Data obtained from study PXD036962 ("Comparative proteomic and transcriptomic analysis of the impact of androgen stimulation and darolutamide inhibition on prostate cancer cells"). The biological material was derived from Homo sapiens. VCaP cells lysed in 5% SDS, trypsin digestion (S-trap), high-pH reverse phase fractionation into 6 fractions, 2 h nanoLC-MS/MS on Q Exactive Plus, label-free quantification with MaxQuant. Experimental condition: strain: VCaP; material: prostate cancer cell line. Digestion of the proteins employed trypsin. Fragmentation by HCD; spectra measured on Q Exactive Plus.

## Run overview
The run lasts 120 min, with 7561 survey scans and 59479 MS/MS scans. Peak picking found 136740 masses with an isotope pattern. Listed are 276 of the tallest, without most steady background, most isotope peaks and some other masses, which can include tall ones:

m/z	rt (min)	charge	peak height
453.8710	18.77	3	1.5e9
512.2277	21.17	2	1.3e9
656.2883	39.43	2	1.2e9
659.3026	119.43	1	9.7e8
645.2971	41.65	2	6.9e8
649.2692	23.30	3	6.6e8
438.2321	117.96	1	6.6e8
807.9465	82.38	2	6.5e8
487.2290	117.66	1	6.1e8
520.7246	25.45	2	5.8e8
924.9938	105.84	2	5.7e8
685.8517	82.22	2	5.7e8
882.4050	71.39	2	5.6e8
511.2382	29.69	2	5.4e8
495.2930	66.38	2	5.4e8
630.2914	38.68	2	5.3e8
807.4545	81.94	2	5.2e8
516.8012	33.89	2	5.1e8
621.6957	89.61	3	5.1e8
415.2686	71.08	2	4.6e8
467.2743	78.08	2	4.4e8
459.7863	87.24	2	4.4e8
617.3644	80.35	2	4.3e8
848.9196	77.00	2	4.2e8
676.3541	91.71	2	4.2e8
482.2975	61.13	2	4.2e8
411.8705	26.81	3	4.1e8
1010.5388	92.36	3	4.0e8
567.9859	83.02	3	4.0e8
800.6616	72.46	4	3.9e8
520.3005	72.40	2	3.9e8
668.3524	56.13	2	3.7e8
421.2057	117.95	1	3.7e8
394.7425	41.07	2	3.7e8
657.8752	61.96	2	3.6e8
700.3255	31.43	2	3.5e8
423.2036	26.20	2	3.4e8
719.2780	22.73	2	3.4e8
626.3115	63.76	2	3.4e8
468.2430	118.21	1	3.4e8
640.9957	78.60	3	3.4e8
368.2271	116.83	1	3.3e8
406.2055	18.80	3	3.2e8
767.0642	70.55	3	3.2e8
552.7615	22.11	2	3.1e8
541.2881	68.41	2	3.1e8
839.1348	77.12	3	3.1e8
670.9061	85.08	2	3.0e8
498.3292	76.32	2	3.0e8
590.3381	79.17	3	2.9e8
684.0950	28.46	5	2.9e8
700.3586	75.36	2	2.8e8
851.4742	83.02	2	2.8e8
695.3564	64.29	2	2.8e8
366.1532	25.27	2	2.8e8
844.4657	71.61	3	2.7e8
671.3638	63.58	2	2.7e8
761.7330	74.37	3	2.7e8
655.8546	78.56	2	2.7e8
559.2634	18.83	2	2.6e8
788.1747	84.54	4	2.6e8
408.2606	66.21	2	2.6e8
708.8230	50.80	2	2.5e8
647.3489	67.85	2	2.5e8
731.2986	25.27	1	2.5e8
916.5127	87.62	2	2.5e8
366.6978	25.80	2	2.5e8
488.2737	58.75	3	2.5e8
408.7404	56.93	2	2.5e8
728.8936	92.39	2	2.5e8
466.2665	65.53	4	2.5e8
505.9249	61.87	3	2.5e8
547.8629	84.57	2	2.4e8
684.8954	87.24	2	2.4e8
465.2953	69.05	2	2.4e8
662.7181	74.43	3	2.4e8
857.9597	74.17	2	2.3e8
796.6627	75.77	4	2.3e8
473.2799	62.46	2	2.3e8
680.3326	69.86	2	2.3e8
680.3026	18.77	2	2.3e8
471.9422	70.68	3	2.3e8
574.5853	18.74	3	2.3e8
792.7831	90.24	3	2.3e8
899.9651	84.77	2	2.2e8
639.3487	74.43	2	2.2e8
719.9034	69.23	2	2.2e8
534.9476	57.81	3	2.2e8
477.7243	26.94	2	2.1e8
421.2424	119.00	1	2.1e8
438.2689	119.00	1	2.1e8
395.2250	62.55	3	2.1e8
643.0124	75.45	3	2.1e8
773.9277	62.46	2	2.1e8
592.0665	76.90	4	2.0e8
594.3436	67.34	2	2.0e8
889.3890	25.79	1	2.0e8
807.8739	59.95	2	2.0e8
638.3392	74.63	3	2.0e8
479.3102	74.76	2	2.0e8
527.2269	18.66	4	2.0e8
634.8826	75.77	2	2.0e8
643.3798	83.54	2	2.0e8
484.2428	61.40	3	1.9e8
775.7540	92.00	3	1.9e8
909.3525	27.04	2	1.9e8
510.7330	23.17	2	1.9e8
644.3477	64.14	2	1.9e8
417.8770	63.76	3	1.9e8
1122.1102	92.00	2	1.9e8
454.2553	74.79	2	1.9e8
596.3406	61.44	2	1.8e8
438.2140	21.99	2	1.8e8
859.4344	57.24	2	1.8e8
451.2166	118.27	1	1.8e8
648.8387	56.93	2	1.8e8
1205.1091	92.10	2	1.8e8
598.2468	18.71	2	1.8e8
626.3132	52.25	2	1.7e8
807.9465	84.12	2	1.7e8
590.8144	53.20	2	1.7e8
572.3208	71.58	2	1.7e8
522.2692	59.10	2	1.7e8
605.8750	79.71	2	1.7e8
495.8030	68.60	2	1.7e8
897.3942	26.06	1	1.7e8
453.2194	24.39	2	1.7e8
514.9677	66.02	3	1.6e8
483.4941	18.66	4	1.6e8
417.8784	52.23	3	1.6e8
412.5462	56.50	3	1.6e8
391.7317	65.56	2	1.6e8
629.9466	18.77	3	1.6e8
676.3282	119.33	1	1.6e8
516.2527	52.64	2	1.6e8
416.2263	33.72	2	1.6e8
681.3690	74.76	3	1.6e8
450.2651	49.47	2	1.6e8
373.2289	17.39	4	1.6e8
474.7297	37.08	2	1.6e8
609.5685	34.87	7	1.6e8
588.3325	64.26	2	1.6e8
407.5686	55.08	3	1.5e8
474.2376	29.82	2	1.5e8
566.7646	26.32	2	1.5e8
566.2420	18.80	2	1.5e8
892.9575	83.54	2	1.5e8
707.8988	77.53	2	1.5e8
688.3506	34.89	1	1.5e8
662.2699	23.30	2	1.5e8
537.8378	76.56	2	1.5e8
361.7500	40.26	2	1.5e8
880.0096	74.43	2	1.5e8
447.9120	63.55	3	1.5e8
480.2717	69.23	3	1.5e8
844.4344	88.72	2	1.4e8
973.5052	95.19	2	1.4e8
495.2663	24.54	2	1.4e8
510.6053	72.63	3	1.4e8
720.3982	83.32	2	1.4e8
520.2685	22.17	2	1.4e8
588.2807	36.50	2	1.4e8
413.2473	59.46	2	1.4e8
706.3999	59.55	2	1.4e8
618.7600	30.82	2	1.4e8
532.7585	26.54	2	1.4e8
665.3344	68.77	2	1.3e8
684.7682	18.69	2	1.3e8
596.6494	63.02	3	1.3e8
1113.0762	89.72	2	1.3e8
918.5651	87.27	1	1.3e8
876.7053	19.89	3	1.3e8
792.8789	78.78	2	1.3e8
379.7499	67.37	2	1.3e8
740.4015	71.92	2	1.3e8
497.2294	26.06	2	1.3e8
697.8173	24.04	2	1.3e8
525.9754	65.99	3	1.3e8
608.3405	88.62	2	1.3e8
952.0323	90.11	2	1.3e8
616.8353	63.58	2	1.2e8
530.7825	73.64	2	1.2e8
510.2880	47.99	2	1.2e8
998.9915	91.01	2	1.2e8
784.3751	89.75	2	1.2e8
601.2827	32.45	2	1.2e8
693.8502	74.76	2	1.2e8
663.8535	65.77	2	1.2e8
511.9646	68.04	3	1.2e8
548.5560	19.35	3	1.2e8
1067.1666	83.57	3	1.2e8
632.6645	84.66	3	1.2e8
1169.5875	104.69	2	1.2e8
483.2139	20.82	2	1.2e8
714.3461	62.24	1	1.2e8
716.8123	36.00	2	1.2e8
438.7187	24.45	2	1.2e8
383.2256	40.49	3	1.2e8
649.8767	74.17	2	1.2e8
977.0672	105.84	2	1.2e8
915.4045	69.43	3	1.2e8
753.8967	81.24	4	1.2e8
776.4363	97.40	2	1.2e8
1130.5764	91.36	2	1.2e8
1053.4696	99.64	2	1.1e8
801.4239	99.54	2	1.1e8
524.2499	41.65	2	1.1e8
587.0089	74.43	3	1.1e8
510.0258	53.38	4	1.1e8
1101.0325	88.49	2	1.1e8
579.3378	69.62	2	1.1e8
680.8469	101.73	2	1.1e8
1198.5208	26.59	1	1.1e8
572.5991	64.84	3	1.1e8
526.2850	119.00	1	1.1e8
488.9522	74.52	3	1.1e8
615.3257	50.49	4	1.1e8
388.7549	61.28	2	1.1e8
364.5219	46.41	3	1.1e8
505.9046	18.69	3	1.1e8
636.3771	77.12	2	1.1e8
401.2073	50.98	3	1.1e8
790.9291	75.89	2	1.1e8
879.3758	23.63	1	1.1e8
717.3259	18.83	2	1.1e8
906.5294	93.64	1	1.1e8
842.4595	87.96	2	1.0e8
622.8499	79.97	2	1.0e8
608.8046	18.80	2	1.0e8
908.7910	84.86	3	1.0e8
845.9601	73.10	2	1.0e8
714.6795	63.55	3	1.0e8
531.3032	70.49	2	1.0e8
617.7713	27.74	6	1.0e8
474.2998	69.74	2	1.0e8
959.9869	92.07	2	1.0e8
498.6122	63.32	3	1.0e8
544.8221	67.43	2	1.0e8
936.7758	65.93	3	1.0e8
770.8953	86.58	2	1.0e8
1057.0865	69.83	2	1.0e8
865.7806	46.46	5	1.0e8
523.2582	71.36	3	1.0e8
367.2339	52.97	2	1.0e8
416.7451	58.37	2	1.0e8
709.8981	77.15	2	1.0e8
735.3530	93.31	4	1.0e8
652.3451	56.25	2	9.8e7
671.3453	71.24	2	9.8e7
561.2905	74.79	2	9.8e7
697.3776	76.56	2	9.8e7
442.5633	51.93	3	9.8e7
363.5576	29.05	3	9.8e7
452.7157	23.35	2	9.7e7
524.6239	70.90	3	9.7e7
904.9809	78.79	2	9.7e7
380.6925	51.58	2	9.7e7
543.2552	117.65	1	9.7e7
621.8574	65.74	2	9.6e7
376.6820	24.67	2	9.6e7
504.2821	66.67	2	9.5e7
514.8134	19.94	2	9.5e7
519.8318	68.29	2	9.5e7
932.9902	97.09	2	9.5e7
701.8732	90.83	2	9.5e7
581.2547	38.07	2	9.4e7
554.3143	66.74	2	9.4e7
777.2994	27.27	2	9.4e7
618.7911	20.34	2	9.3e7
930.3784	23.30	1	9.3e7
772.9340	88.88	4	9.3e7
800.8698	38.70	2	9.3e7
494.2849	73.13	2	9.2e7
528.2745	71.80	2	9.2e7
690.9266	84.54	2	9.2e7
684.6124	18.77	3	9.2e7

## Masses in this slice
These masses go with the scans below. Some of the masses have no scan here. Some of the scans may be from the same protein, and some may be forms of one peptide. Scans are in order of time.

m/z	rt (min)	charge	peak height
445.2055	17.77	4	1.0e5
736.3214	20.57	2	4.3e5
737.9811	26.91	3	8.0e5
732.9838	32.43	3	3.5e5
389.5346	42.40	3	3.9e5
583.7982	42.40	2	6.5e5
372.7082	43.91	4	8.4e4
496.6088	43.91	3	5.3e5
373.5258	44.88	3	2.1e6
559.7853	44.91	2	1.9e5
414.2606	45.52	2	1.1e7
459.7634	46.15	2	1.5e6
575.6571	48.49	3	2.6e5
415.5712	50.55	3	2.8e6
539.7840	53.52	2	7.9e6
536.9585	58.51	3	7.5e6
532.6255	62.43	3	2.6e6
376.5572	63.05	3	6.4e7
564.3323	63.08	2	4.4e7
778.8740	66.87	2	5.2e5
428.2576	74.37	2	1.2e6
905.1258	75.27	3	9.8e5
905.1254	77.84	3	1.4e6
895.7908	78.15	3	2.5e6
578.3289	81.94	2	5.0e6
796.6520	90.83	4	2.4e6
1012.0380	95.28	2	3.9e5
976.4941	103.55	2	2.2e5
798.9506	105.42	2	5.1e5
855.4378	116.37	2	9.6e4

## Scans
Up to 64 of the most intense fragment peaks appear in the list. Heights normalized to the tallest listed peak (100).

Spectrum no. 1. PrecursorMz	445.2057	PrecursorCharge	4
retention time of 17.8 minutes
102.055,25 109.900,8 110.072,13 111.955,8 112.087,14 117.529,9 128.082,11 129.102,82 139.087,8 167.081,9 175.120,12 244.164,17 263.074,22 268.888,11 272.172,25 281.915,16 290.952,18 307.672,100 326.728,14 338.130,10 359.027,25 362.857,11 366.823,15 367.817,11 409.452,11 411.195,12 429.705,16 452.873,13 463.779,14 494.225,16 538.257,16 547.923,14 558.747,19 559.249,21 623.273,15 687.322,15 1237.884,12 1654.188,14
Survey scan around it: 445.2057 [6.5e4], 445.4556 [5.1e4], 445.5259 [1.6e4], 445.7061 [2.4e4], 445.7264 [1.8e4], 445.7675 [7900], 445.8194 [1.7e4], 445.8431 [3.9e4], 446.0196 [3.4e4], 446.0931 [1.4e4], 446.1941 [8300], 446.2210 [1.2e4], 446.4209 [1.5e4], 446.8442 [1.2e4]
Assignments:
175.120: y(1) +R
272.172: y(2) +P
307.672: y(5)++ +GER
429.705: y(7)++ +EN[+0.9840]
494.225: y(8)++ +E
558.747: y(9)++ +E
623.273: y(10)++ +E
687.322: y(11)++ +K
102.055: immonium E
112.087: immonium R-NH3
559.249: y(9)++ iso1
Candidates:
1. M[+15.9949]EKKEEEEN[+0.9840]GERPR - 0.98

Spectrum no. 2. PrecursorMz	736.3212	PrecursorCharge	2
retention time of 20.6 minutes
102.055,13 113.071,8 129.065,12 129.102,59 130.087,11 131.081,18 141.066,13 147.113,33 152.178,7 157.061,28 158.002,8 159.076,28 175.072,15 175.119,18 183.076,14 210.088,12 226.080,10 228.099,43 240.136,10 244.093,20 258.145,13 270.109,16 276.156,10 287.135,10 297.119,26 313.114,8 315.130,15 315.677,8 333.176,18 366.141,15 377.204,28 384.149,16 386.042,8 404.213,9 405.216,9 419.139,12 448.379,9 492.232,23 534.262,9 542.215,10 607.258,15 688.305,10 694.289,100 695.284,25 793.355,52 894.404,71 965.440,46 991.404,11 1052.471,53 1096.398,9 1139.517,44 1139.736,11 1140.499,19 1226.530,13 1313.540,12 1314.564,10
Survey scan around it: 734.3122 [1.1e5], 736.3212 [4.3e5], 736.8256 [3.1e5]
Assignments:
147.113: y(1) +K
276.156: y(2) +E
377.204: y(3) +T
492.232: y(4) +D
607.258: y(5) +D
694.289: y(6) +S
793.355: y(7) +V
894.404: y(8) +T
965.440: y(9) +A
1052.471: y(10) +S
1139.517: y(11) +S
1226.530: y(12) +S
159.076: b(2) +GT
129.102: y(1)-H2O
130.087: y(1)-NH3
258.145: y(2)-H2O
141.066: b(2)-H2O
228.099: b(3)-H2O
315.130: b(4)-H2O
131.081: a(2)
157.061: int. SS-H2O
175.072: int. SS
419.139: int. SDDT
102.055: immonium E
Candidates:
1. GTSSSSATVSDDTEK - 0.99

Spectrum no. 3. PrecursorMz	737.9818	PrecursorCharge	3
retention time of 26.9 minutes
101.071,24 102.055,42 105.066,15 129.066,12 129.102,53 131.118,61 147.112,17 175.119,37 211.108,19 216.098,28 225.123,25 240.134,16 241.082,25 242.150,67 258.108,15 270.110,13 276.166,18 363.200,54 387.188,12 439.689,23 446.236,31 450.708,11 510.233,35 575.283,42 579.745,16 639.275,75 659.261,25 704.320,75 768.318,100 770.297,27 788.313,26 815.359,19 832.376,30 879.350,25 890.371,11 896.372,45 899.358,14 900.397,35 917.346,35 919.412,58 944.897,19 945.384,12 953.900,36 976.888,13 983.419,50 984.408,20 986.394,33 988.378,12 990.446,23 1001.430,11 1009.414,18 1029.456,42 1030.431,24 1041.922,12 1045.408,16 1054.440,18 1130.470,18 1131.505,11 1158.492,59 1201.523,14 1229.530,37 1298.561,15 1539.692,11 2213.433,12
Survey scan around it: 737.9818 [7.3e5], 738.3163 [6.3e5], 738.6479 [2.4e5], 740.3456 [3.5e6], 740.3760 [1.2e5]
Assignments:
175.119: y(1) +R
276.166: y(2) +T
363.200: y(3) +S
510.233: y(4) +M[+15.9949]
639.275: y(5) +E
768.318: y(6) +E
896.372: y(7) +Q
983.419: y(8) +S
1054.440: y(9) +A
242.150: b(2) +LQ
900.397: b(7)
450.708: b(7)++
1029.456: b(8) +E
1158.492: b(9) +E
579.745: b(9)++
1229.530: b(10) +A
446.236: y(4)-CH4SO
704.320: y(6)-CH4SO
832.376: y(7)-CH4SO
879.350: y(7)-NH3
439.689: y(7)-H2O++
919.412: y(8)-CH4SO
990.446: y(9)-CH4SO
770.297: y(13)-NH3++
976.888: y(16)-H2O++
225.123: b(2)-NH3
1298.561: b(11)-H2O
216.098: int. SQ
258.108: int. QE
101.071: immonium Q
102.055: immonium E
Candidates:
1. LQEEREDEEASQEEM[+15.9949]STR - 0.99

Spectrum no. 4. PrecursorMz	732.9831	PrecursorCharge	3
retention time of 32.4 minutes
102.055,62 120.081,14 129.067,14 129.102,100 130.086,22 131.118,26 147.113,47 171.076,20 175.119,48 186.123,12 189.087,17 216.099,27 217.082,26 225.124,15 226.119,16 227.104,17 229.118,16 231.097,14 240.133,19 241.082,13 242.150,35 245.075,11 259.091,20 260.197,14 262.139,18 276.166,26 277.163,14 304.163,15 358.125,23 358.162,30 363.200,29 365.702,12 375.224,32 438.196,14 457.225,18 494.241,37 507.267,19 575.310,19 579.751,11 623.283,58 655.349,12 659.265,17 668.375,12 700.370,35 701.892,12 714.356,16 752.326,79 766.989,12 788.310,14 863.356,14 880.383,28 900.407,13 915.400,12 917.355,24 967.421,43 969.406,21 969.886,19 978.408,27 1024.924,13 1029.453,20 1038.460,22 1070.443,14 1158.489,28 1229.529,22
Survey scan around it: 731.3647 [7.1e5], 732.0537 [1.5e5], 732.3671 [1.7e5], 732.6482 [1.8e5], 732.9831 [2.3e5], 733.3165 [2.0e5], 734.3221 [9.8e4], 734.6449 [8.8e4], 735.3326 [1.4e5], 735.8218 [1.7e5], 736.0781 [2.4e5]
Assignments:
175.119: y(1) +R
276.166: y(2) +T
363.200: y(3) +S
494.241: y(4) +M
623.283: y(5) +E
752.326: y(6) +E
880.383: y(7) +Q
967.421: y(8) +S
1038.460: y(9) +A
242.150: b(2) +LQ
900.407: b(7)
1029.453: b(8) +E
1158.489: b(9) +E
579.751: b(9)++
1229.529: b(10) +A
863.356: y(7)-NH3
225.124: b(2)-NH3
102.055: immonium E
Candidates:
1. LQEEREDEEASQEEMSTR at M+1 - 0.99

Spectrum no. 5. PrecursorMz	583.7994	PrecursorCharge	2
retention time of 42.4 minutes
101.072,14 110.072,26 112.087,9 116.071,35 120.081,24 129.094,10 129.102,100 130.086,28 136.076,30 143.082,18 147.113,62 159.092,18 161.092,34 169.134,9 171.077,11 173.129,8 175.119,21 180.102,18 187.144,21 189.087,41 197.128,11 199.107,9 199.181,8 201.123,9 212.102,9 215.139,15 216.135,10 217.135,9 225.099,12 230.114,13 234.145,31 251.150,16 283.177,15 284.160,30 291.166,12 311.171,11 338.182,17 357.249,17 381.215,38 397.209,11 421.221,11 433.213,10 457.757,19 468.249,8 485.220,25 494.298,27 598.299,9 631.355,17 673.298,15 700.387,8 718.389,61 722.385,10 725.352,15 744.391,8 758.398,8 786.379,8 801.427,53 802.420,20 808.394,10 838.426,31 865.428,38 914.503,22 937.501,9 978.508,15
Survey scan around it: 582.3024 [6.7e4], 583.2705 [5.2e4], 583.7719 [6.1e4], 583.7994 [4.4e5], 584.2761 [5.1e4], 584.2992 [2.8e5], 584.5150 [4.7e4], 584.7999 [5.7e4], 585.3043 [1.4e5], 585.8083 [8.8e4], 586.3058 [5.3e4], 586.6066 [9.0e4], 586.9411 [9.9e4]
Assignments:
147.113: y(1) +K
234.145: y(2) +S
381.215: y(3) +F
494.298: y(4) +L
631.355: y(5) +H
718.389: y(6) +S
865.428: y(7) +M[+15.9949]
433.213: y(7)++
978.508: y(8) +I
189.087: b(2) +ST
673.298: b(6)
786.379: b(7) +L
129.102: y(1)-H2O
130.086: y(1)-NH3
216.135: y(2)-H2O
801.427: y(7)-CH4SO
914.503: y(8)-CH4SO
171.077: b(2)-H2O
284.160: b(3)-H2O
722.385: b(7)-CH4SO
161.092: a(2)
187.144: int. TI-CO
197.128: int. TI-H2O
215.139: int. TI
225.099: int. SH
251.150: int. HL
338.182: int. SHL
485.220: int. IM[+15.9949]SH
110.072: immonium H
120.081: immonium F
Candidates:
1. STIM[+15.9949]SHLFSK - 0.99

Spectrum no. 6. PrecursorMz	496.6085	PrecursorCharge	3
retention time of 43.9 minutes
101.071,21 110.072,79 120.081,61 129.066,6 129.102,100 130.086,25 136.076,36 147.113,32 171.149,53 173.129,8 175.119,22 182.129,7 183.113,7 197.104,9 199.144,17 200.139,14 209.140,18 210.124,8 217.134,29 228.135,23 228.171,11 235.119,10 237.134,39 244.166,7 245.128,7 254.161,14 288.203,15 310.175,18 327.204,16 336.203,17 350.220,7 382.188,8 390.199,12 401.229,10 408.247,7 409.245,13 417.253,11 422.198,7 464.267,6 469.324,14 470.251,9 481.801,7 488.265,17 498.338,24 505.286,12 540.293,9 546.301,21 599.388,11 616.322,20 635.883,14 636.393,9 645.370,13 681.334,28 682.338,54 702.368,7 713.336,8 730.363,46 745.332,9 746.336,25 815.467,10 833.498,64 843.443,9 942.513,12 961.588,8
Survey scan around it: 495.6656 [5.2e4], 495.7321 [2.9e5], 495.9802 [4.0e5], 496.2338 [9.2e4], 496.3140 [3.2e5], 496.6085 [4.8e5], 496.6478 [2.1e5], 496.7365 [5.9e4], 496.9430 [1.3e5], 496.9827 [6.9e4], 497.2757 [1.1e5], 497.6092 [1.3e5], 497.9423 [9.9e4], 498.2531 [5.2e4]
Assignments:
147.113: y(1) +K
310.175: y(2) +Y
409.245: y(3) +V
546.301: y(4) +H
645.370: y(5) +V
254.161: b(2) +RP
401.229: b(3) +F
488.265: b(4) +S
616.322: b(5) +Q
730.363: b(6) +N
843.443: b(7) +L
942.513: b(8) +V
540.293: b(9)++ +H
129.102: y(1)-H2O
130.086: y(1)-NH3
237.134: b(2)-NH3
470.251: b(4)-H2O
713.336: b(6)-NH3
702.368: a(6)
336.203: int. VHV
350.220: int. LVH
101.071: immonium Q
110.072: immonium H
120.081: immonium F
136.076: immonium Y
Candidates:
1. RPFSQNLVHVYK - 0.99
Apparently also in the isolation window: VVQVVKPHTPLIR [z=3] - y(1) 175.119, b(2) 199.144, y(2) 288.203, b(3) 327.204, y(4) 498.338, y(5) 599.388, y(7) 833.498, y(8) 961.588

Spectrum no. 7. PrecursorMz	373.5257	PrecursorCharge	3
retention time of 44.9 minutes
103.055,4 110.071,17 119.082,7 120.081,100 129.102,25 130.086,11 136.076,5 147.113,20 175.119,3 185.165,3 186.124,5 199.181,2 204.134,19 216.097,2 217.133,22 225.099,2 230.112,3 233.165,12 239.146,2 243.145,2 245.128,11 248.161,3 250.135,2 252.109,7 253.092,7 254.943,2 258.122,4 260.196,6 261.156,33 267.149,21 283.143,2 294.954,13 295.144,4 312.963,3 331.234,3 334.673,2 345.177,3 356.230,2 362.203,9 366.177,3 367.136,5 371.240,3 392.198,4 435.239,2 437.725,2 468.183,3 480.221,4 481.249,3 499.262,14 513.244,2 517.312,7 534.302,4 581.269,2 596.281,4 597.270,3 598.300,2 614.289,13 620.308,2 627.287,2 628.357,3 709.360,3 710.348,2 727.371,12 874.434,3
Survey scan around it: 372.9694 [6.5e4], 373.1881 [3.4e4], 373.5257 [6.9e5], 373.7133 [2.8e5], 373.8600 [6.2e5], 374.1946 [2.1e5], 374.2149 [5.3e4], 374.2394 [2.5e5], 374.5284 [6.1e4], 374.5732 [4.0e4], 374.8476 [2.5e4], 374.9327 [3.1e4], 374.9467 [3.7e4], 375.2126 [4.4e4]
Assignments:
147.113: y(1) +K
248.161: y(2) +T
362.203: y(3) +N
499.262: y(4) +H
250.135: y(4)++
614.289: y(5) +D
727.371: y(6) +I
874.434: y(7) +F
437.725: y(7)++
245.128: b(2) +PF
392.198: b(3) +F
620.308: b(5) +ID
129.102: y(1)-H2O
130.086: y(1)-NH3
345.177: y(3)-NH3
481.249: y(4)-H2O
596.281: y(5)-H2O
709.360: y(6)-H2O
710.348: y(6)-NH3
217.133: a(2)
216.097: int. NT
225.099: int. DH-CO
252.109: int. HN
253.092: int. DH
267.149: int. FF-CO
295.144: int. FF
366.177: int. IDH
367.136: int. DHN
468.183: int. DHNT
480.221: int. IDHN
513.244: int. FIDH
110.071: immonium H
120.081: immonium F
Candidates:
1. PFFIDHNTK - 0.99

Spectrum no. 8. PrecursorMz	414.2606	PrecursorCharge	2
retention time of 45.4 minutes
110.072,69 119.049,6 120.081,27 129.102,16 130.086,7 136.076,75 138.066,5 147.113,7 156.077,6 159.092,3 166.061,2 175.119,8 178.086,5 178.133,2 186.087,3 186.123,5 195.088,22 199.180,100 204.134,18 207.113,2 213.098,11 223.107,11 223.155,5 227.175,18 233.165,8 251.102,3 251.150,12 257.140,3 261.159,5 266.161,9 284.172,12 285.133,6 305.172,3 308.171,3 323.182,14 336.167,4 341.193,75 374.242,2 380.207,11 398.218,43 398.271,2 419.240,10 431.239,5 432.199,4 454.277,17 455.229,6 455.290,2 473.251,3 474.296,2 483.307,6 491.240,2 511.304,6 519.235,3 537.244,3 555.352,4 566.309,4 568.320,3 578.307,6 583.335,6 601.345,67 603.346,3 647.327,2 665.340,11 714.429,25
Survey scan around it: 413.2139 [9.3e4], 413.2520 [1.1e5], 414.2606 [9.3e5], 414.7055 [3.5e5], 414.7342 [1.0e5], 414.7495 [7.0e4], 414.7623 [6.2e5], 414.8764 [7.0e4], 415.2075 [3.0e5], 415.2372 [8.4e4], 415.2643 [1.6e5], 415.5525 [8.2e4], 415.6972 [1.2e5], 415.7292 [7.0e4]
Assignments:
147.113: y(1) +K
204.134: y(2) +G
341.193: y(3) +H
454.277: y(4) +L
601.345: y(5) +F
714.429: y(6) +I
227.175: b(2) +II
374.242: b(3) +F
129.102: y(1)-H2O
130.086: y(1)-NH3
186.123: y(2)-H2O
323.182: y(3)-H2O
199.180: a(2)
195.088: int. HG
223.155: int. LH-CO
233.165: int. IF-CO
251.150: int. LH
261.159: int. IF
308.171: int. LHG
398.218: int. FLH
511.304: int. IFLH
110.072: immonium H
120.081: immonium F
Candidates:
1. IIFLHGK - 0.99

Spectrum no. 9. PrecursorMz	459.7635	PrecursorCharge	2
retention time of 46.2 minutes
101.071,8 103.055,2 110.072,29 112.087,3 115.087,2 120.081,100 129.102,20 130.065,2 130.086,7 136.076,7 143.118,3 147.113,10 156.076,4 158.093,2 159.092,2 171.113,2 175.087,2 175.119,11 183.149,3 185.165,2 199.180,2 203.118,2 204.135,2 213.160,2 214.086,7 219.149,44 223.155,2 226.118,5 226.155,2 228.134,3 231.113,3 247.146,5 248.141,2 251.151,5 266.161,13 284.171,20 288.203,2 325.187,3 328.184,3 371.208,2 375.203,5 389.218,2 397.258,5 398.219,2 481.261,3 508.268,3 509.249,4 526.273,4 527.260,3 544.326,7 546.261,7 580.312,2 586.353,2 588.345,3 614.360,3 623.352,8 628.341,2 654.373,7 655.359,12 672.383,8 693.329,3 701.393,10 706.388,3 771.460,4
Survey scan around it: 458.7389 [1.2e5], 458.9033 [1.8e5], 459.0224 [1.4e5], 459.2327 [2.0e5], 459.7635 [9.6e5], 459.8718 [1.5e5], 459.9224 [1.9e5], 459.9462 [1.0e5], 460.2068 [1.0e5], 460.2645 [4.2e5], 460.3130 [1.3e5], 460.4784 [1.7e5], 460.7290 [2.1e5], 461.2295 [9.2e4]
Assignments:
147.113: y(1) +K
284.171: y(2) +H
397.258: y(3) +I
544.326: y(4) +F
672.383: y(5) +Q
771.460: y(6) +V
247.146: b(2) +FV
375.203: b(3) +Q
129.102: y(1)-H2O
130.086: y(1)-NH3
266.161: y(2)-H2O
655.359: y(5)-NH3
328.184: y(5)-NH3++
219.149: a(2)
223.155: int. IH-CO
228.134: int. VQ
251.151: int. IH
389.218: int. QFI
398.219: int. FIH
101.071: immonium Q
110.072: immonium H
120.081: immonium F
Candidates:
1. FVQFIHK - 0.99

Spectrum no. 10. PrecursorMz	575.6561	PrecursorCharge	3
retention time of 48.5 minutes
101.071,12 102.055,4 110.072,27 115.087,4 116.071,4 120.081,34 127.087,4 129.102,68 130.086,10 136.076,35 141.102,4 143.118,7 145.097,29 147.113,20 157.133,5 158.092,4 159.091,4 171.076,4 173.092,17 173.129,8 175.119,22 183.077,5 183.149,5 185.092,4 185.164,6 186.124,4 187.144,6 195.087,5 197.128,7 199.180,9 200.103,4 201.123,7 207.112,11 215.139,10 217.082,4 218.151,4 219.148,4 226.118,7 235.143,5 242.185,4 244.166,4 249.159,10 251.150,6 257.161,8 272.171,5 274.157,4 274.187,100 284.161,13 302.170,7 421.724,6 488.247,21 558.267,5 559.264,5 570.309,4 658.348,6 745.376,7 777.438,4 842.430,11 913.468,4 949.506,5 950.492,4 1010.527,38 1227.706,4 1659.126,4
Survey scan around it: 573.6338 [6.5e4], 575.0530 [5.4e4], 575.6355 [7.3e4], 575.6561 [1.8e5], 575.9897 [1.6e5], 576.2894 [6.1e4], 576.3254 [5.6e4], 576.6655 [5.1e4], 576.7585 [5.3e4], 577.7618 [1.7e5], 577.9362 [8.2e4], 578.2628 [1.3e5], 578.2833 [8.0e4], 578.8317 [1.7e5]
Assignments:
175.119: y(1) +R
488.247: y(4) +PSE
658.348: y(6) +GL
745.376: y(7) +S
842.430: y(8) +P
421.724: y(8)++
913.468: y(9) +A
1010.527: y(10) +P
173.092: b(2) +TA
158.092: y(1)-NH3
145.097: a(2)
284.161: int. STL-H2O
302.170: int. STL
102.055: immonium E
Candidates:
1. TASTLLKPAPSGLPSER - 0.99

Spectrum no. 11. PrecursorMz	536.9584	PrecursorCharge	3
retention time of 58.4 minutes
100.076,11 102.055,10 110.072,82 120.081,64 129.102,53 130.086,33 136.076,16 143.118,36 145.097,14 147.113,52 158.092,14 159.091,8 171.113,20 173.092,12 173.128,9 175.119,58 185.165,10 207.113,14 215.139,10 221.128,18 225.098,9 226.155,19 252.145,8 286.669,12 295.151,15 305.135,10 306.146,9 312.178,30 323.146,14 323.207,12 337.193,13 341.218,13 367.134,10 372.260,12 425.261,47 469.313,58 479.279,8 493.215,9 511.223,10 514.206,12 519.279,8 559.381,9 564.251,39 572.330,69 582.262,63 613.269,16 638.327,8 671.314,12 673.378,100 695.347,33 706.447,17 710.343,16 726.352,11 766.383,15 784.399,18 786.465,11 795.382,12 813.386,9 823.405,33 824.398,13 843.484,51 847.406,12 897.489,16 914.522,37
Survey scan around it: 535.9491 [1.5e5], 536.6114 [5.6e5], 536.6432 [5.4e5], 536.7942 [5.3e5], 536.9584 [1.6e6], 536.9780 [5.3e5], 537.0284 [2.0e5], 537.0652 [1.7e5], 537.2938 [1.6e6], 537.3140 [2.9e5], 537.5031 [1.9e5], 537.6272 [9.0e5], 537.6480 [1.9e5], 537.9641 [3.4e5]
Assignments:
175.119: y(1) +R
312.178: y(2) +H
425.261: y(3) +L
572.330: y(4) +F
286.669: y(4)++
673.378: y(5) +T
337.193: y(5)++
786.465: y(6) +L
843.484: y(7) +G
914.522: y(8) +A
323.146: b(3) +NAH
511.223: b(5) +ST
582.262: b(6) +A
695.347: b(7) +I
766.383: b(8) +A
823.405: b(9) +G
897.489: y(8)-NH3
305.135: b(3)-H2O
493.215: b(5)-H2O
564.251: b(6)-H2O
158.092: a(2)
295.151: a(3)
143.118: int. GL-CO
145.097: int. TA-CO
171.113: int. GL
173.092: int. TA
215.139: int. LT
225.098: int. HS
110.072: immonium H
120.081: immonium F
Candidates:
1. NAHSTAIAGLTFLHR - 0.99

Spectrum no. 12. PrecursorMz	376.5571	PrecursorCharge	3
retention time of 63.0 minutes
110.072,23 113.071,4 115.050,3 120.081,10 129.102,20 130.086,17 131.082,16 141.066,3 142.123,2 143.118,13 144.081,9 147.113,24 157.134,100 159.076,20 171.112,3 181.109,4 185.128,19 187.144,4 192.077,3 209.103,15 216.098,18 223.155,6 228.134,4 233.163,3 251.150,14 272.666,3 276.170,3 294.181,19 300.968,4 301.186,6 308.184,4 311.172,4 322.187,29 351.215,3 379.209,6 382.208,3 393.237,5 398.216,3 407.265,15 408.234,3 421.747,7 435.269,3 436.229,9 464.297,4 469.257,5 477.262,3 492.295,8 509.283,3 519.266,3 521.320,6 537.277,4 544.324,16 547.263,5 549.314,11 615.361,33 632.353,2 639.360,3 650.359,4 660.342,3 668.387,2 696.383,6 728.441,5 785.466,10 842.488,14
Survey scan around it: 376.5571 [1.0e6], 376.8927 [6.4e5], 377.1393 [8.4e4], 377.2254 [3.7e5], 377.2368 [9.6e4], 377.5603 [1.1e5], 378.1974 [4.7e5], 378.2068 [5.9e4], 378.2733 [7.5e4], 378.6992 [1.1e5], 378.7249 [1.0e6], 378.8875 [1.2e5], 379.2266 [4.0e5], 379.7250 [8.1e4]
Assignments:
147.113: y(1) +K
294.181: y(2) +F
407.265: y(3) +L
544.324: y(4) +H
272.666: y(4)++
615.361: y(5) +A
308.184: y(5)++
728.441: y(6) +I
785.466: y(7) +G
393.237: y(7)++
842.488: y(8) +G
421.747: y(8)++
185.128: b(2) +AL
129.102: y(1)-H2O
130.086: y(1)-NH3
276.170: y(2)-H2O
382.208: b(5)-H2O
157.134: a(2)
115.050: int. GG
131.082: int. TG-CO
141.066: int. TG-H2O
143.118: int. GI-CO
159.076: int. TG
171.112: int. GI
181.109: int. AH-CO
209.103: int. AH
216.098: int. TGG
223.155: int. HL-CO
228.134: int. GGI
251.150: int. HL
322.187: int. IAH
379.209: int. GIAH
398.216: int. HLF
435.269: int. IAHL
469.257: int. AHLF
110.072: immonium H
120.081: immonium F
Candidates:
1. ALTGGIAHLFK - 0.99

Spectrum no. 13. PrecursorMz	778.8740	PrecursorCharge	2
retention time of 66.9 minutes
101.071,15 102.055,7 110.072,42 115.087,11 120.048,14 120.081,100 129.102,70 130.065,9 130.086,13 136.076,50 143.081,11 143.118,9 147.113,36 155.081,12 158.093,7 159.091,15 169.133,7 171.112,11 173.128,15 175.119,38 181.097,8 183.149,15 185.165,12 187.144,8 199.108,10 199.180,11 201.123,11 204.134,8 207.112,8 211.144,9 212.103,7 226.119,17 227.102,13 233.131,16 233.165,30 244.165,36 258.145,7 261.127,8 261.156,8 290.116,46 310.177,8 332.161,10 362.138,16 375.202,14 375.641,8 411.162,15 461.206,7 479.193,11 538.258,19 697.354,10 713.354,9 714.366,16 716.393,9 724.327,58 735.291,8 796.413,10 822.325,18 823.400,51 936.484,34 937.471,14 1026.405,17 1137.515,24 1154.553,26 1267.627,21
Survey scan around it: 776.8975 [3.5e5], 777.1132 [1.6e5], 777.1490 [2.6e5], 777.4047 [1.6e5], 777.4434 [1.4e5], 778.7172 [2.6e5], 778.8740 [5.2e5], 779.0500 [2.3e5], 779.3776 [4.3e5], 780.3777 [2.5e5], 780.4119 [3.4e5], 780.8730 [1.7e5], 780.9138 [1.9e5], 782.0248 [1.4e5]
Assignments:
175.119: y(1) +R
375.202: y(3) +AE
538.258: y(4) +Y
724.327: y(6) +GE
823.400: y(7) +V
936.484: y(8) +I
1154.553: y(9) +W[+31.9898]
1267.627: y(10) +I
143.081: b(2) +AA
290.116: b(3) +M[+15.9949]
158.093: y(1)-NH3
1137.515: y(9)-NH3
226.119: b(3)-CH4SO
115.087: a(2)
479.193: int. M[+15.9949]IW[+31.9898]
102.055: immonium E
136.076: immonium Y
159.091: immonium W
Candidates:
1. AAM[+15.9949]IW[+31.9898]IVGEYAER - 0.90

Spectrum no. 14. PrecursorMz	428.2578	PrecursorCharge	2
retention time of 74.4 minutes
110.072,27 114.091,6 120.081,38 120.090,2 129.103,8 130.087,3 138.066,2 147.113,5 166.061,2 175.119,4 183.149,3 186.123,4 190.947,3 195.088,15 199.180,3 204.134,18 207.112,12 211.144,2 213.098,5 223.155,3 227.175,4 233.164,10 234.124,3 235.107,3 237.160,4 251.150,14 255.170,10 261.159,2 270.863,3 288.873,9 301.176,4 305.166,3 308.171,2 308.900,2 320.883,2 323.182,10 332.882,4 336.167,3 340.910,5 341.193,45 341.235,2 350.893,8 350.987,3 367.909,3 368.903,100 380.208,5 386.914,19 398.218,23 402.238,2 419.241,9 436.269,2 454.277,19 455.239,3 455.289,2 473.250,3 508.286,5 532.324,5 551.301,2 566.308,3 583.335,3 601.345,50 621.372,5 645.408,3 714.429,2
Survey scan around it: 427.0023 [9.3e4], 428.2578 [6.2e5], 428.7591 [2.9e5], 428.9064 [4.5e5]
Relative to scan 8, this peptide measures about 27.99 Da heavier. The peaks in common include that scan's y(1), y(2), y(3), y(4), y(5) and y(6). Shifted by that mass: that scan's b(2) to 255.170, b(3) to 402.238.
Assignments:
147.113: y(1) +K
204.134: y(2) +G
341.193: y(3) +H
454.277: y(4) +L
601.345: y(5) +F
301.176: y(5)++
714.429: y(6) +I
255.170: b(2) +[+27.9949]-II
402.238: b(3) +F
129.103: y(1)-H2O
130.087: y(1)-NH3
186.123: y(2)-H2O
323.182: y(3)-H2O
436.269: y(4)-H2O
237.160: b(2)-H2O
114.091: a(1)
227.175: a(2)
195.088: int. HG
223.155: int. LH-CO
233.164: int. IF-CO
251.150: int. LH
261.159: int. IF
308.171: int. LHG
398.218: int. FLH
455.239: int. FLHG
110.072: immonium H
120.081: immonium F
Candidates:
1. [+27.9949]-IIFLHGK - 0.85

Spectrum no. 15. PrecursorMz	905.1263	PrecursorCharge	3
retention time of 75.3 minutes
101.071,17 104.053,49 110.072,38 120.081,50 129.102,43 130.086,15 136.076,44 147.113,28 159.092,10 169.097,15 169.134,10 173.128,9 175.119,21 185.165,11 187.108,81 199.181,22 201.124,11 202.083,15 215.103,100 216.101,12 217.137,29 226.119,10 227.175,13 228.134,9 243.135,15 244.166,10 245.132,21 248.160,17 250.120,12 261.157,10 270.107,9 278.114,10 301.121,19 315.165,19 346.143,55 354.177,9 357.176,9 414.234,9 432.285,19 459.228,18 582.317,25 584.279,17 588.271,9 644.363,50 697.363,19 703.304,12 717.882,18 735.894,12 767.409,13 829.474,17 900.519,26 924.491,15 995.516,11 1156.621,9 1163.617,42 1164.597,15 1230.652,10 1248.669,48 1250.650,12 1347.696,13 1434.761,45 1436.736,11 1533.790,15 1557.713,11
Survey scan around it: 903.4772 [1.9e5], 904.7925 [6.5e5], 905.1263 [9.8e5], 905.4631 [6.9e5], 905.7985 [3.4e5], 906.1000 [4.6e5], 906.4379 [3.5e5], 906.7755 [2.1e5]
Assignments:
147.113: y(1) +K
248.160: y(2) +T
432.285: y(4) +AL
644.363: y(6) +PD
829.474: y(8) +GK
900.519: y(9) +A
1248.669: y(12) +GYQ
1434.761: y(14) +SV
717.882: y(14)++
767.409: y(15)++ +V
924.491: y(18)++ +SNL
215.103: b(2) +DV
346.143: b(3) +M
459.228: b(4) +L
588.271: b(5) +E
129.102: y(1)-H2O
130.086: y(1)-NH3
1230.652: y(12)-H2O
187.108: a(2)
202.083: int. SN
217.137: int. ML-CO
228.134: int. NL
243.135: int. LE
245.132: int. ML
250.120: int. NY-CO
278.114: int. NY
315.165: int. SNL
357.176: int. LEN
414.234: int. SNLV
101.071: immonium Q
104.053: immonium M
136.076: immonium Y
Candidates:
1. DVMLENYSNLVSVGYQAGKPDALTK at M+1 - 0.90

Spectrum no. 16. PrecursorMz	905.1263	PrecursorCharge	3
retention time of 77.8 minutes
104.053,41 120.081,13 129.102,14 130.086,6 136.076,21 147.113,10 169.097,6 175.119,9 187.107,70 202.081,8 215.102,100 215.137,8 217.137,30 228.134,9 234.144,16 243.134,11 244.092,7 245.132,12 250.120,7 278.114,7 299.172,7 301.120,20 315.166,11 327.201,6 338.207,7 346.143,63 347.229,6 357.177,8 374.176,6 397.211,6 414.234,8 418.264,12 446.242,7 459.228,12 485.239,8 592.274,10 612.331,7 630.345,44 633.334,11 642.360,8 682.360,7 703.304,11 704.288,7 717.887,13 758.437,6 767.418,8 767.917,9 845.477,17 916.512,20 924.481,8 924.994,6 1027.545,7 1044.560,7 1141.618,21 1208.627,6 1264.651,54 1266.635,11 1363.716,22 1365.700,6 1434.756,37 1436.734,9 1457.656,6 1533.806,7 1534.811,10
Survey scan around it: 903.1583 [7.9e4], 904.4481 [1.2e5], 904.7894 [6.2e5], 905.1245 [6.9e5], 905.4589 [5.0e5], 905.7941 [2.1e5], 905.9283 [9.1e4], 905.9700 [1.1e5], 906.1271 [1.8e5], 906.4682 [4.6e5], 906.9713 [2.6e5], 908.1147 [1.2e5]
Assignments:
147.113: y(1) +K
234.144: y(2) +S
347.229: y(3) +L
418.264: y(4) +A
630.345: y(6) +PD
758.437: y(7) +K
845.477: y(8) +S
916.512: y(9) +A
1044.560: y(10) +Q
1264.651: y(12) +GY
1363.716: y(13) +V
682.360: y(13)++
1434.756: y(14) +A
717.887: y(14)++
1533.806: y(15) +V
767.418: y(15)++
924.481: y(18)++ +SNL
215.102: b(2) +DV
346.143: b(3) +M
459.228: b(4) +L
129.102: y(1)-H2O
130.086: y(1)-NH3
612.331: y(6)-H2O
414.234: y(8)-H2O++
1027.545: y(10)-NH3
187.107: a(2)
202.081: int. SN
215.137: int. LE-CO
217.137: int. ML-CO
228.134: int. NL
243.134: int. LE
244.092: int. EN
245.132: int. ML
250.120: int. NY-CO
278.114: int. NY
315.166: int. SNL
327.201: int. NLV
357.177: int. LEN
374.176: int. MLE
104.053: immonium M
136.076: immonium Y
767.917: y(15)++ iso1
1534.811: y(15) iso1
Candidates:
1. DVMLENYSNLVAVGYQASKPDALSK at M+1 - 0.90

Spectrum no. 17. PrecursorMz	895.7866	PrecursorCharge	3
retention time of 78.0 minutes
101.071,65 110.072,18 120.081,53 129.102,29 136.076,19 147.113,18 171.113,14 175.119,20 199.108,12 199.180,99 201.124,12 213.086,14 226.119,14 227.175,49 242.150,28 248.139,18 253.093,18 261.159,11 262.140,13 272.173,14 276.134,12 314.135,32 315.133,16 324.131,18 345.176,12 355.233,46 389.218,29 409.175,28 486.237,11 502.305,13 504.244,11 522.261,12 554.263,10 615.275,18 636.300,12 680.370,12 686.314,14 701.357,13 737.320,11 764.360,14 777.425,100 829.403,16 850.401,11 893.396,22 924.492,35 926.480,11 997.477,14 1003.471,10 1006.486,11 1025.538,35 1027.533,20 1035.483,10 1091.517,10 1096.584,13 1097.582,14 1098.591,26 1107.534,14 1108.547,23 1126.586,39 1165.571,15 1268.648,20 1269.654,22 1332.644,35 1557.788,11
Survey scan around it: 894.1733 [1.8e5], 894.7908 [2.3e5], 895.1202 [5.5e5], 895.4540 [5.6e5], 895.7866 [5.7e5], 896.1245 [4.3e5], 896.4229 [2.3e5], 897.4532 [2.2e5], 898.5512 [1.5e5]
Assignments:
147.113: y(1) +K
262.140: y(2) +D
409.175: y(3) +M[+15.9949]
522.261: y(4) +I
636.300: y(5) +N
764.360: y(6) +Q
893.396: y(7) +E
1006.486: y(8) +L
1107.534: y(9) +T
1332.644: y(11) +PQ
1091.517: y(19)++
227.175: b(2) +LL
355.233: b(3) +Q
502.305: b(4) +F
129.102: y(1)-H2O
345.176: y(3)-CH4SO
504.244: y(4)-H2O
829.403: y(7)-CH4SO
1268.648: y(11)-CH4SO
199.180: a(2)
242.150: int. AVA
324.131: int. AHD
389.218: int. LQF
101.071: immonium Q
110.072: immonium H
120.081: immonium F
1108.547: y(9) iso1
1269.654: y(11)-CH4SO iso1
Candidates:
1. LLQFLDQAVAHDPQTLEQNIM[+15.9949]DK at M+2 - 0.98

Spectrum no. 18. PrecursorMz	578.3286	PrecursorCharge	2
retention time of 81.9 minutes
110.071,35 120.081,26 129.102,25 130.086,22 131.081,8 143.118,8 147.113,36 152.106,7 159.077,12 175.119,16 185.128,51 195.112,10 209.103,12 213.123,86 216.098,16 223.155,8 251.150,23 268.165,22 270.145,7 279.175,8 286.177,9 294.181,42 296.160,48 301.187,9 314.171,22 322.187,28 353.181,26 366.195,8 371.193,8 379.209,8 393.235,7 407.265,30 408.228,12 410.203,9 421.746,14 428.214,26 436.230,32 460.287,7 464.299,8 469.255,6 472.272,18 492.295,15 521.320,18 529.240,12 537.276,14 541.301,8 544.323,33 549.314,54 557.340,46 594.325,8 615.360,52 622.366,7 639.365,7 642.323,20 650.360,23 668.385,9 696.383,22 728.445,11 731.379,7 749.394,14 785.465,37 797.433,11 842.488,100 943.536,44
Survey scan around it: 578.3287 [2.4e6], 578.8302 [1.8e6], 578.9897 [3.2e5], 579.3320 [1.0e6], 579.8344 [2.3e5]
Against scan 12, this peptide measures about 27.99 Da heavier. Recurring here: that scan's y(3), y(4), y(5), y(6), y(7), y(7)++, y(8) and y(8)++. Moved by the same mass: scan 12's b(2) to 213.123.
Assignments:
147.113: y(1) +K
294.181: y(2) +F
407.265: y(3) +L
544.323: y(4) +H
615.360: y(5) +A
728.445: y(6) +I
785.465: y(7) +G
393.235: y(7)++
842.488: y(8) +G
421.746: y(8)++
943.536: y(9) +T
472.272: y(9)++
213.123: b(2) +[+27.9949]-AL
314.171: b(3) +T
371.193: b(4) +G
428.214: b(5) +G
541.301: b(6) +I
749.394: b(8) +AH
129.102: y(1)-H2O
130.086: y(1)-NH3
195.112: b(2)-H2O
296.160: b(3)-H2O
353.181: b(4)-H2O
410.203: b(5)-H2O
594.325: b(7)-H2O
731.379: b(8)-H2O
366.195: b(8)-H2O++
185.128: a(2)
286.177: a(3)
131.081: int. TG-CO
159.077: int. TG
209.103: int. AH
216.098: int. TGG
223.155: int. HL-CO
251.150: int. HL
322.187: int. IAH
379.209: int. GIAH
469.255: int. AHLF
110.071: immonium H
120.081: immonium F
Candidates:
1. [+27.9949]-ALTGGIAHLFK - 0.90

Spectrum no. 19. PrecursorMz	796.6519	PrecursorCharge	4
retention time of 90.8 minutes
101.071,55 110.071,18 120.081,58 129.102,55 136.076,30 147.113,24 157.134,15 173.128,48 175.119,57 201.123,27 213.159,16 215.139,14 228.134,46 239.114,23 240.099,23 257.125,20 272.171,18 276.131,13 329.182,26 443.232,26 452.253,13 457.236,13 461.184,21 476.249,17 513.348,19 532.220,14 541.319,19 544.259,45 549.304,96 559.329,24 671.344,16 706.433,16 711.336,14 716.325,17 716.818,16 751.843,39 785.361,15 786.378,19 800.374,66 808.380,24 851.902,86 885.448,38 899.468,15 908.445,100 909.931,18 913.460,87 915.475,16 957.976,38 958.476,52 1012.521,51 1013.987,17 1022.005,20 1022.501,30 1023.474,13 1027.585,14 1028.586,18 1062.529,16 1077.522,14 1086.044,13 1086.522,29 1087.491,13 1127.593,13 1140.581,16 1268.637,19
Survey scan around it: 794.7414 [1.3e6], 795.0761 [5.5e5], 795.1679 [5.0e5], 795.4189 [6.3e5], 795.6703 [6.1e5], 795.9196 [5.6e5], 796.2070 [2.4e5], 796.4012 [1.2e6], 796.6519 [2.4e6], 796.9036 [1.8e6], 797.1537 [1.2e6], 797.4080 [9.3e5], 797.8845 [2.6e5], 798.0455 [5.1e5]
Assignments:
175.119: y(1) +R
559.329: y(4) +LRD
885.448: y(7) +NPD
443.232: y(7)++
1087.491: y(9) +SD
544.259: y(9)++
716.325: y(12)++ +TQD
751.843: y(13)++ +A
808.380: y(14)++ +L
851.902: y(15)++ +S
908.445: y(16)++ +L
957.976: y(17)++ +V
1022.005: y(18)++ +Q
1086.044: y(19)++ +Q
671.344: b(6)
800.374: b(7) +E
913.460: b(8) +L
457.236: b(8)++
1012.521: b(9) +V
1140.581: b(10) +Q
1268.637: b(11) +Q
541.319: y(4)-H2O
1077.522: y(19)-NH3++
173.128: int. LS-CO
201.123: int. LS
213.159: int. LV
228.134: int. VQ
257.125: int. QQ
101.071: immonium Q
958.476: y(17)++ iso1
1022.501: y(18)++ iso1
Candidates:
1. KPSETQELVQQVLSLATQDSDNPDLRDR at M+1 - 0.90

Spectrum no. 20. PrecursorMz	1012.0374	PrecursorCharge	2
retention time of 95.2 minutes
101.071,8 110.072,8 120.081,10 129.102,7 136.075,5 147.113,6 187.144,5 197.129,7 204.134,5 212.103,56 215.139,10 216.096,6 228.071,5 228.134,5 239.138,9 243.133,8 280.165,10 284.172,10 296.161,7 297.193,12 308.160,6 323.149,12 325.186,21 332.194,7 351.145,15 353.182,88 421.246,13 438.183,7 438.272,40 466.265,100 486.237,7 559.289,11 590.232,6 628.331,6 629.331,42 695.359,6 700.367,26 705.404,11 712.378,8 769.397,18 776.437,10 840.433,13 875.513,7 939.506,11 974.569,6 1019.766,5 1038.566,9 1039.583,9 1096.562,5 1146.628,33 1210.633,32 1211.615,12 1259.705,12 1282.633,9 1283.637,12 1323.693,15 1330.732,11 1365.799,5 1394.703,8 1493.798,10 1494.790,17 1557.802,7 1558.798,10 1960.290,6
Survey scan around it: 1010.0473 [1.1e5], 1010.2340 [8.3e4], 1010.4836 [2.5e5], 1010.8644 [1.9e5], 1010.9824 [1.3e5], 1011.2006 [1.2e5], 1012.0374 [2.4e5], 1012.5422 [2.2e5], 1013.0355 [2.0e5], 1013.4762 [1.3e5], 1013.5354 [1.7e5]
Assignments:
147.113: y(1) +K
284.172: y(2) +H
712.378: y(6)
769.397: y(7) +G
840.433: y(8) +A
939.506: y(9) +V
1038.566: y(10) +V
1210.633: y(12) +GD
1323.693: y(13) +I
1557.802: y(15) +YA
239.138: b(2) +[+27.9949]-IP
353.182: b(3) +N
466.265: b(4) +I
629.331: b(5) +Y
700.367: b(6) +A
129.102: y(1)-H2O
695.359: y(6)-NH3
705.404: y(7)-CH4SO
776.437: y(8)-CH4SO
875.513: y(9)-CH4SO
1146.628: y(12)-CH4SO
1259.705: y(13)-CH4SO
325.186: a(3)
438.272: a(4)
212.103: int. PN
228.134: int. NI
559.289: int. PNIYA
110.072: immonium H
136.075: immonium Y
1558.798: y(15) iso1
Candidates:
1. [+27.9949]-IPNIYAIGDVVAGPM[+15.9949]LAHK - 0.90

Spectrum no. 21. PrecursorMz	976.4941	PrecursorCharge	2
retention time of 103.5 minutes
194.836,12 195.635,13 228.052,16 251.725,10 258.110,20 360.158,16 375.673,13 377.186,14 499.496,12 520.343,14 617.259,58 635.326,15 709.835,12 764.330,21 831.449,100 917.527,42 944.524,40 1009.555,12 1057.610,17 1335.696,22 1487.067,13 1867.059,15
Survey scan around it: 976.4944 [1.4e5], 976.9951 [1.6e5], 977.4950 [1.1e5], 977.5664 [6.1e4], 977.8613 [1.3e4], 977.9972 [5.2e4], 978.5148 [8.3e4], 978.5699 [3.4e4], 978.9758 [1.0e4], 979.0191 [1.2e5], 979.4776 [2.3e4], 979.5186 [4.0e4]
Assignments:
635.326: y(6)
831.449: y(8) +PV
944.524: y(9) +L
1057.610: y(10) +I
360.158: b(3) +[+27.9949]-LAM[+15.9949]
617.259: b(5) +QE
764.330: b(6) +F
258.110: int. QE
Candidates:
1. [+27.9949]-LAM[+15.9949]QEFMILPVGAANFR - 0.40

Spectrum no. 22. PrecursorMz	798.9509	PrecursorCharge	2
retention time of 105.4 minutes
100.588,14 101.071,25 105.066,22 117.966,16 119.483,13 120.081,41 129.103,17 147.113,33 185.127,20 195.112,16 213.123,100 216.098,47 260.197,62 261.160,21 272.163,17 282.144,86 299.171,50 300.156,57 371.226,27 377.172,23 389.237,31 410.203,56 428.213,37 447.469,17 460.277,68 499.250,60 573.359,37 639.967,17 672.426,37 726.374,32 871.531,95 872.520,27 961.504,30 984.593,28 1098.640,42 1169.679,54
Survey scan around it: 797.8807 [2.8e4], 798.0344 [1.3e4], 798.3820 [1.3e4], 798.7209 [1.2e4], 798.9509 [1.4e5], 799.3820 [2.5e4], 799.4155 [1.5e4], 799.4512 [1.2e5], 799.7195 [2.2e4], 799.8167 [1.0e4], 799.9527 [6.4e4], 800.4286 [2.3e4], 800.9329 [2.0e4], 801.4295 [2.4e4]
Assignments:
147.113: y(1) +K
260.197: y(2) +L
389.237: y(3) +E
460.277: y(4) +A
573.359: y(5) +L
672.426: y(6) +V
871.531: y(8) +AQ
984.593: y(9) +I
1098.640: y(10) +N
1169.679: y(11) +A
213.123: b(2) +[+27.9949]-LA
300.156: b(3) +S
428.213: b(4) +Q
499.250: b(5) +A
726.374: b(7) +NI
129.103: y(1)-H2O
371.226: y(3)-H2O
195.112: b(2)-H2O
282.144: b(3)-H2O
410.203: b(4)-H2O
185.127: a(2)
272.163: a(3)
216.098: int. SQ
299.171: int. ANI
101.071: immonium Q
Candidates:
1. [+27.9949]-LASQANIAQVLAELK - 0.90

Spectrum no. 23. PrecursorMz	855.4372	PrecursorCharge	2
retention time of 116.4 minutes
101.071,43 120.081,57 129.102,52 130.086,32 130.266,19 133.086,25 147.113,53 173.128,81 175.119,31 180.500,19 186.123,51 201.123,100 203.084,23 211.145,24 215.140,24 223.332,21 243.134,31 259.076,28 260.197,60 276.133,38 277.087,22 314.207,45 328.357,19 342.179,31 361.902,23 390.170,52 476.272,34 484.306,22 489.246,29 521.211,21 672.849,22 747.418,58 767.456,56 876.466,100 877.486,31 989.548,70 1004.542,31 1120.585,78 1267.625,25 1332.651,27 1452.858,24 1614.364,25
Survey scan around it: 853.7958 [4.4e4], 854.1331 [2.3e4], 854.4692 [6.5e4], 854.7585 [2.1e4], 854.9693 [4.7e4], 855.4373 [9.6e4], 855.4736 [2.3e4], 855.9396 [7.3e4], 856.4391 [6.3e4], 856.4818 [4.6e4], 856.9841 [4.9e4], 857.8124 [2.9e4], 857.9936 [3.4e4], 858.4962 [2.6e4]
Assignments:
147.113: y(1) +K
260.197: y(2) +I
476.272: y(4) +TD
747.418: y(7) +SAL
876.466: y(8) +E
989.548: y(9) +L
1120.585: y(10) +M
1267.625: y(11) +M[+15.9949]
201.123: b(2) +SL
314.207: b(3) +L
129.102: y(1)-H2O
130.086: y(1)-NH3
173.128: a(2)
215.140: int. LT
243.134: int. LE
259.076: int. EM[+15.9949]-H2O
277.087: int. EM[+15.9949]
390.170: int. LEM[+15.9949]
521.211: int. LEM[+15.9949]M
Candidates:
1. SLLEM[+15.9949]MLESALTDIK - 0.95

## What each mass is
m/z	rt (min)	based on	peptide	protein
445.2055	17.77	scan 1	M[+15.9949]EKKEEEEN[+0.9840]GERPR	PHF14
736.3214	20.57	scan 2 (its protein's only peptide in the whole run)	GTSSSSATVSDDTEK	ZFHX4 (rests on one peptide)
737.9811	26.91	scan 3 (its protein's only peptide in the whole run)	LQEEREDEEASQEEM[+15.9949]STR	SESN3 (rests on one peptide)
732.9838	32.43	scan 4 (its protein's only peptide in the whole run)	LQEEREDEEASQEEMSTR at M+1	SESN3 (rests on one peptide)
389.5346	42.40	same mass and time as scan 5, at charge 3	STIM[+15.9949]SHLFSK	INTS1
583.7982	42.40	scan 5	STIM[+15.9949]SHLFSK	INTS1
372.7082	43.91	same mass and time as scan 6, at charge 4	RPFSQNLVHVYK	NBEAL2
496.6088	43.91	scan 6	RPFSQNLVHVYK	NBEAL2
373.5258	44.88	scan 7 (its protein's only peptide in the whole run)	PFFIDHNTK	NEDD4 (or a close relative) (rests on one peptide)
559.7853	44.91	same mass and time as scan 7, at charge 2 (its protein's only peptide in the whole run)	PFFIDHNTK	NEDD4 (or a close relative) (rests on one peptide)
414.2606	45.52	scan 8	IIFLHGK	DCPS
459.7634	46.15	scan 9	FVQFIHK	INTS1
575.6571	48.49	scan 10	TASTLLKPAPSGLPSER	INTS1
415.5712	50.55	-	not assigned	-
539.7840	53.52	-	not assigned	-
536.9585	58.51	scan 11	NAHSTAIAGLTFLHR	WDR36
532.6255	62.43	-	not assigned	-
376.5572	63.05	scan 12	ALTGGIAHLFK	DLD
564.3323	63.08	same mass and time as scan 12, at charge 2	ALTGGIAHLFK	DLD
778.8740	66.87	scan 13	AAM[+15.9949]IW[+31.9898]IVGEYAER	AP2B1 (or a close relative)
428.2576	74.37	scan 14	[+27.9949]-IIFLHGK	DCPS
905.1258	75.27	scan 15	DVMLENYSNLVSVGYQAGKPDALTK at M+1	-
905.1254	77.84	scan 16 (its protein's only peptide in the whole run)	DVMLENYSNLVAVGYQASKPDALSK at M+1	ZNF615 (rests on one peptide)
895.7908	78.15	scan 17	LLQFLDQAVAHDPQTLEQNIM[+15.9949]DK at M+2	INTS1
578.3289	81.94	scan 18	[+27.9949]-ALTGGIAHLFK	DLD
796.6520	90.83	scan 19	KPSETQELVQQVLSLATQDSDNPDLRDR at M+1	AP2B1
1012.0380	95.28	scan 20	[+27.9949]-IPNIYAIGDVVAGPM[+15.9949]LAHK	DLD
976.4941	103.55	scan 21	[+27.9949]-LAM[+15.9949]QEFMILPVGAANFR (only a guess)	ENO1, if the peptide is right
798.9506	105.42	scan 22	[+27.9949]-LASQANIAQVLAELK	AP2B1 (or a close relative)
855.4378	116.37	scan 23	SLLEM[+15.9949]MLESALTDIK	NBEAL2

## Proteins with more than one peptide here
- Scans 5, 9, 10 and 17: 4 peptides of Integrator complex subunit 1 (INTS1, Q8N201). These scans cover residues 41-57, 1097-1106, 1261-1283 and 1959-1965 of its 2190 residues.
- Scans 6 and 23: 2 peptides of Neurobeachin-like protein 2 (NBEAL2, Q6ZNJ1). These scans cover residues 689-700 and 1495-1509 of its 2754 residues.
- Scans 12, 18 and 20: 2 peptides of Dihydrolipoyl dehydrogenase, mitochondrial (DLD, P09622). These scans cover residues 133-143 and 347-365 of its 509 residues.
- Scans 13, 19 and 22: 3 peptides of AP-2 complex subunit beta (AP2B1, P63010). These scans cover residues 345-359, 446-458 and 495-522 of its 937 residues. 2 of the peptides could also come from a close relative.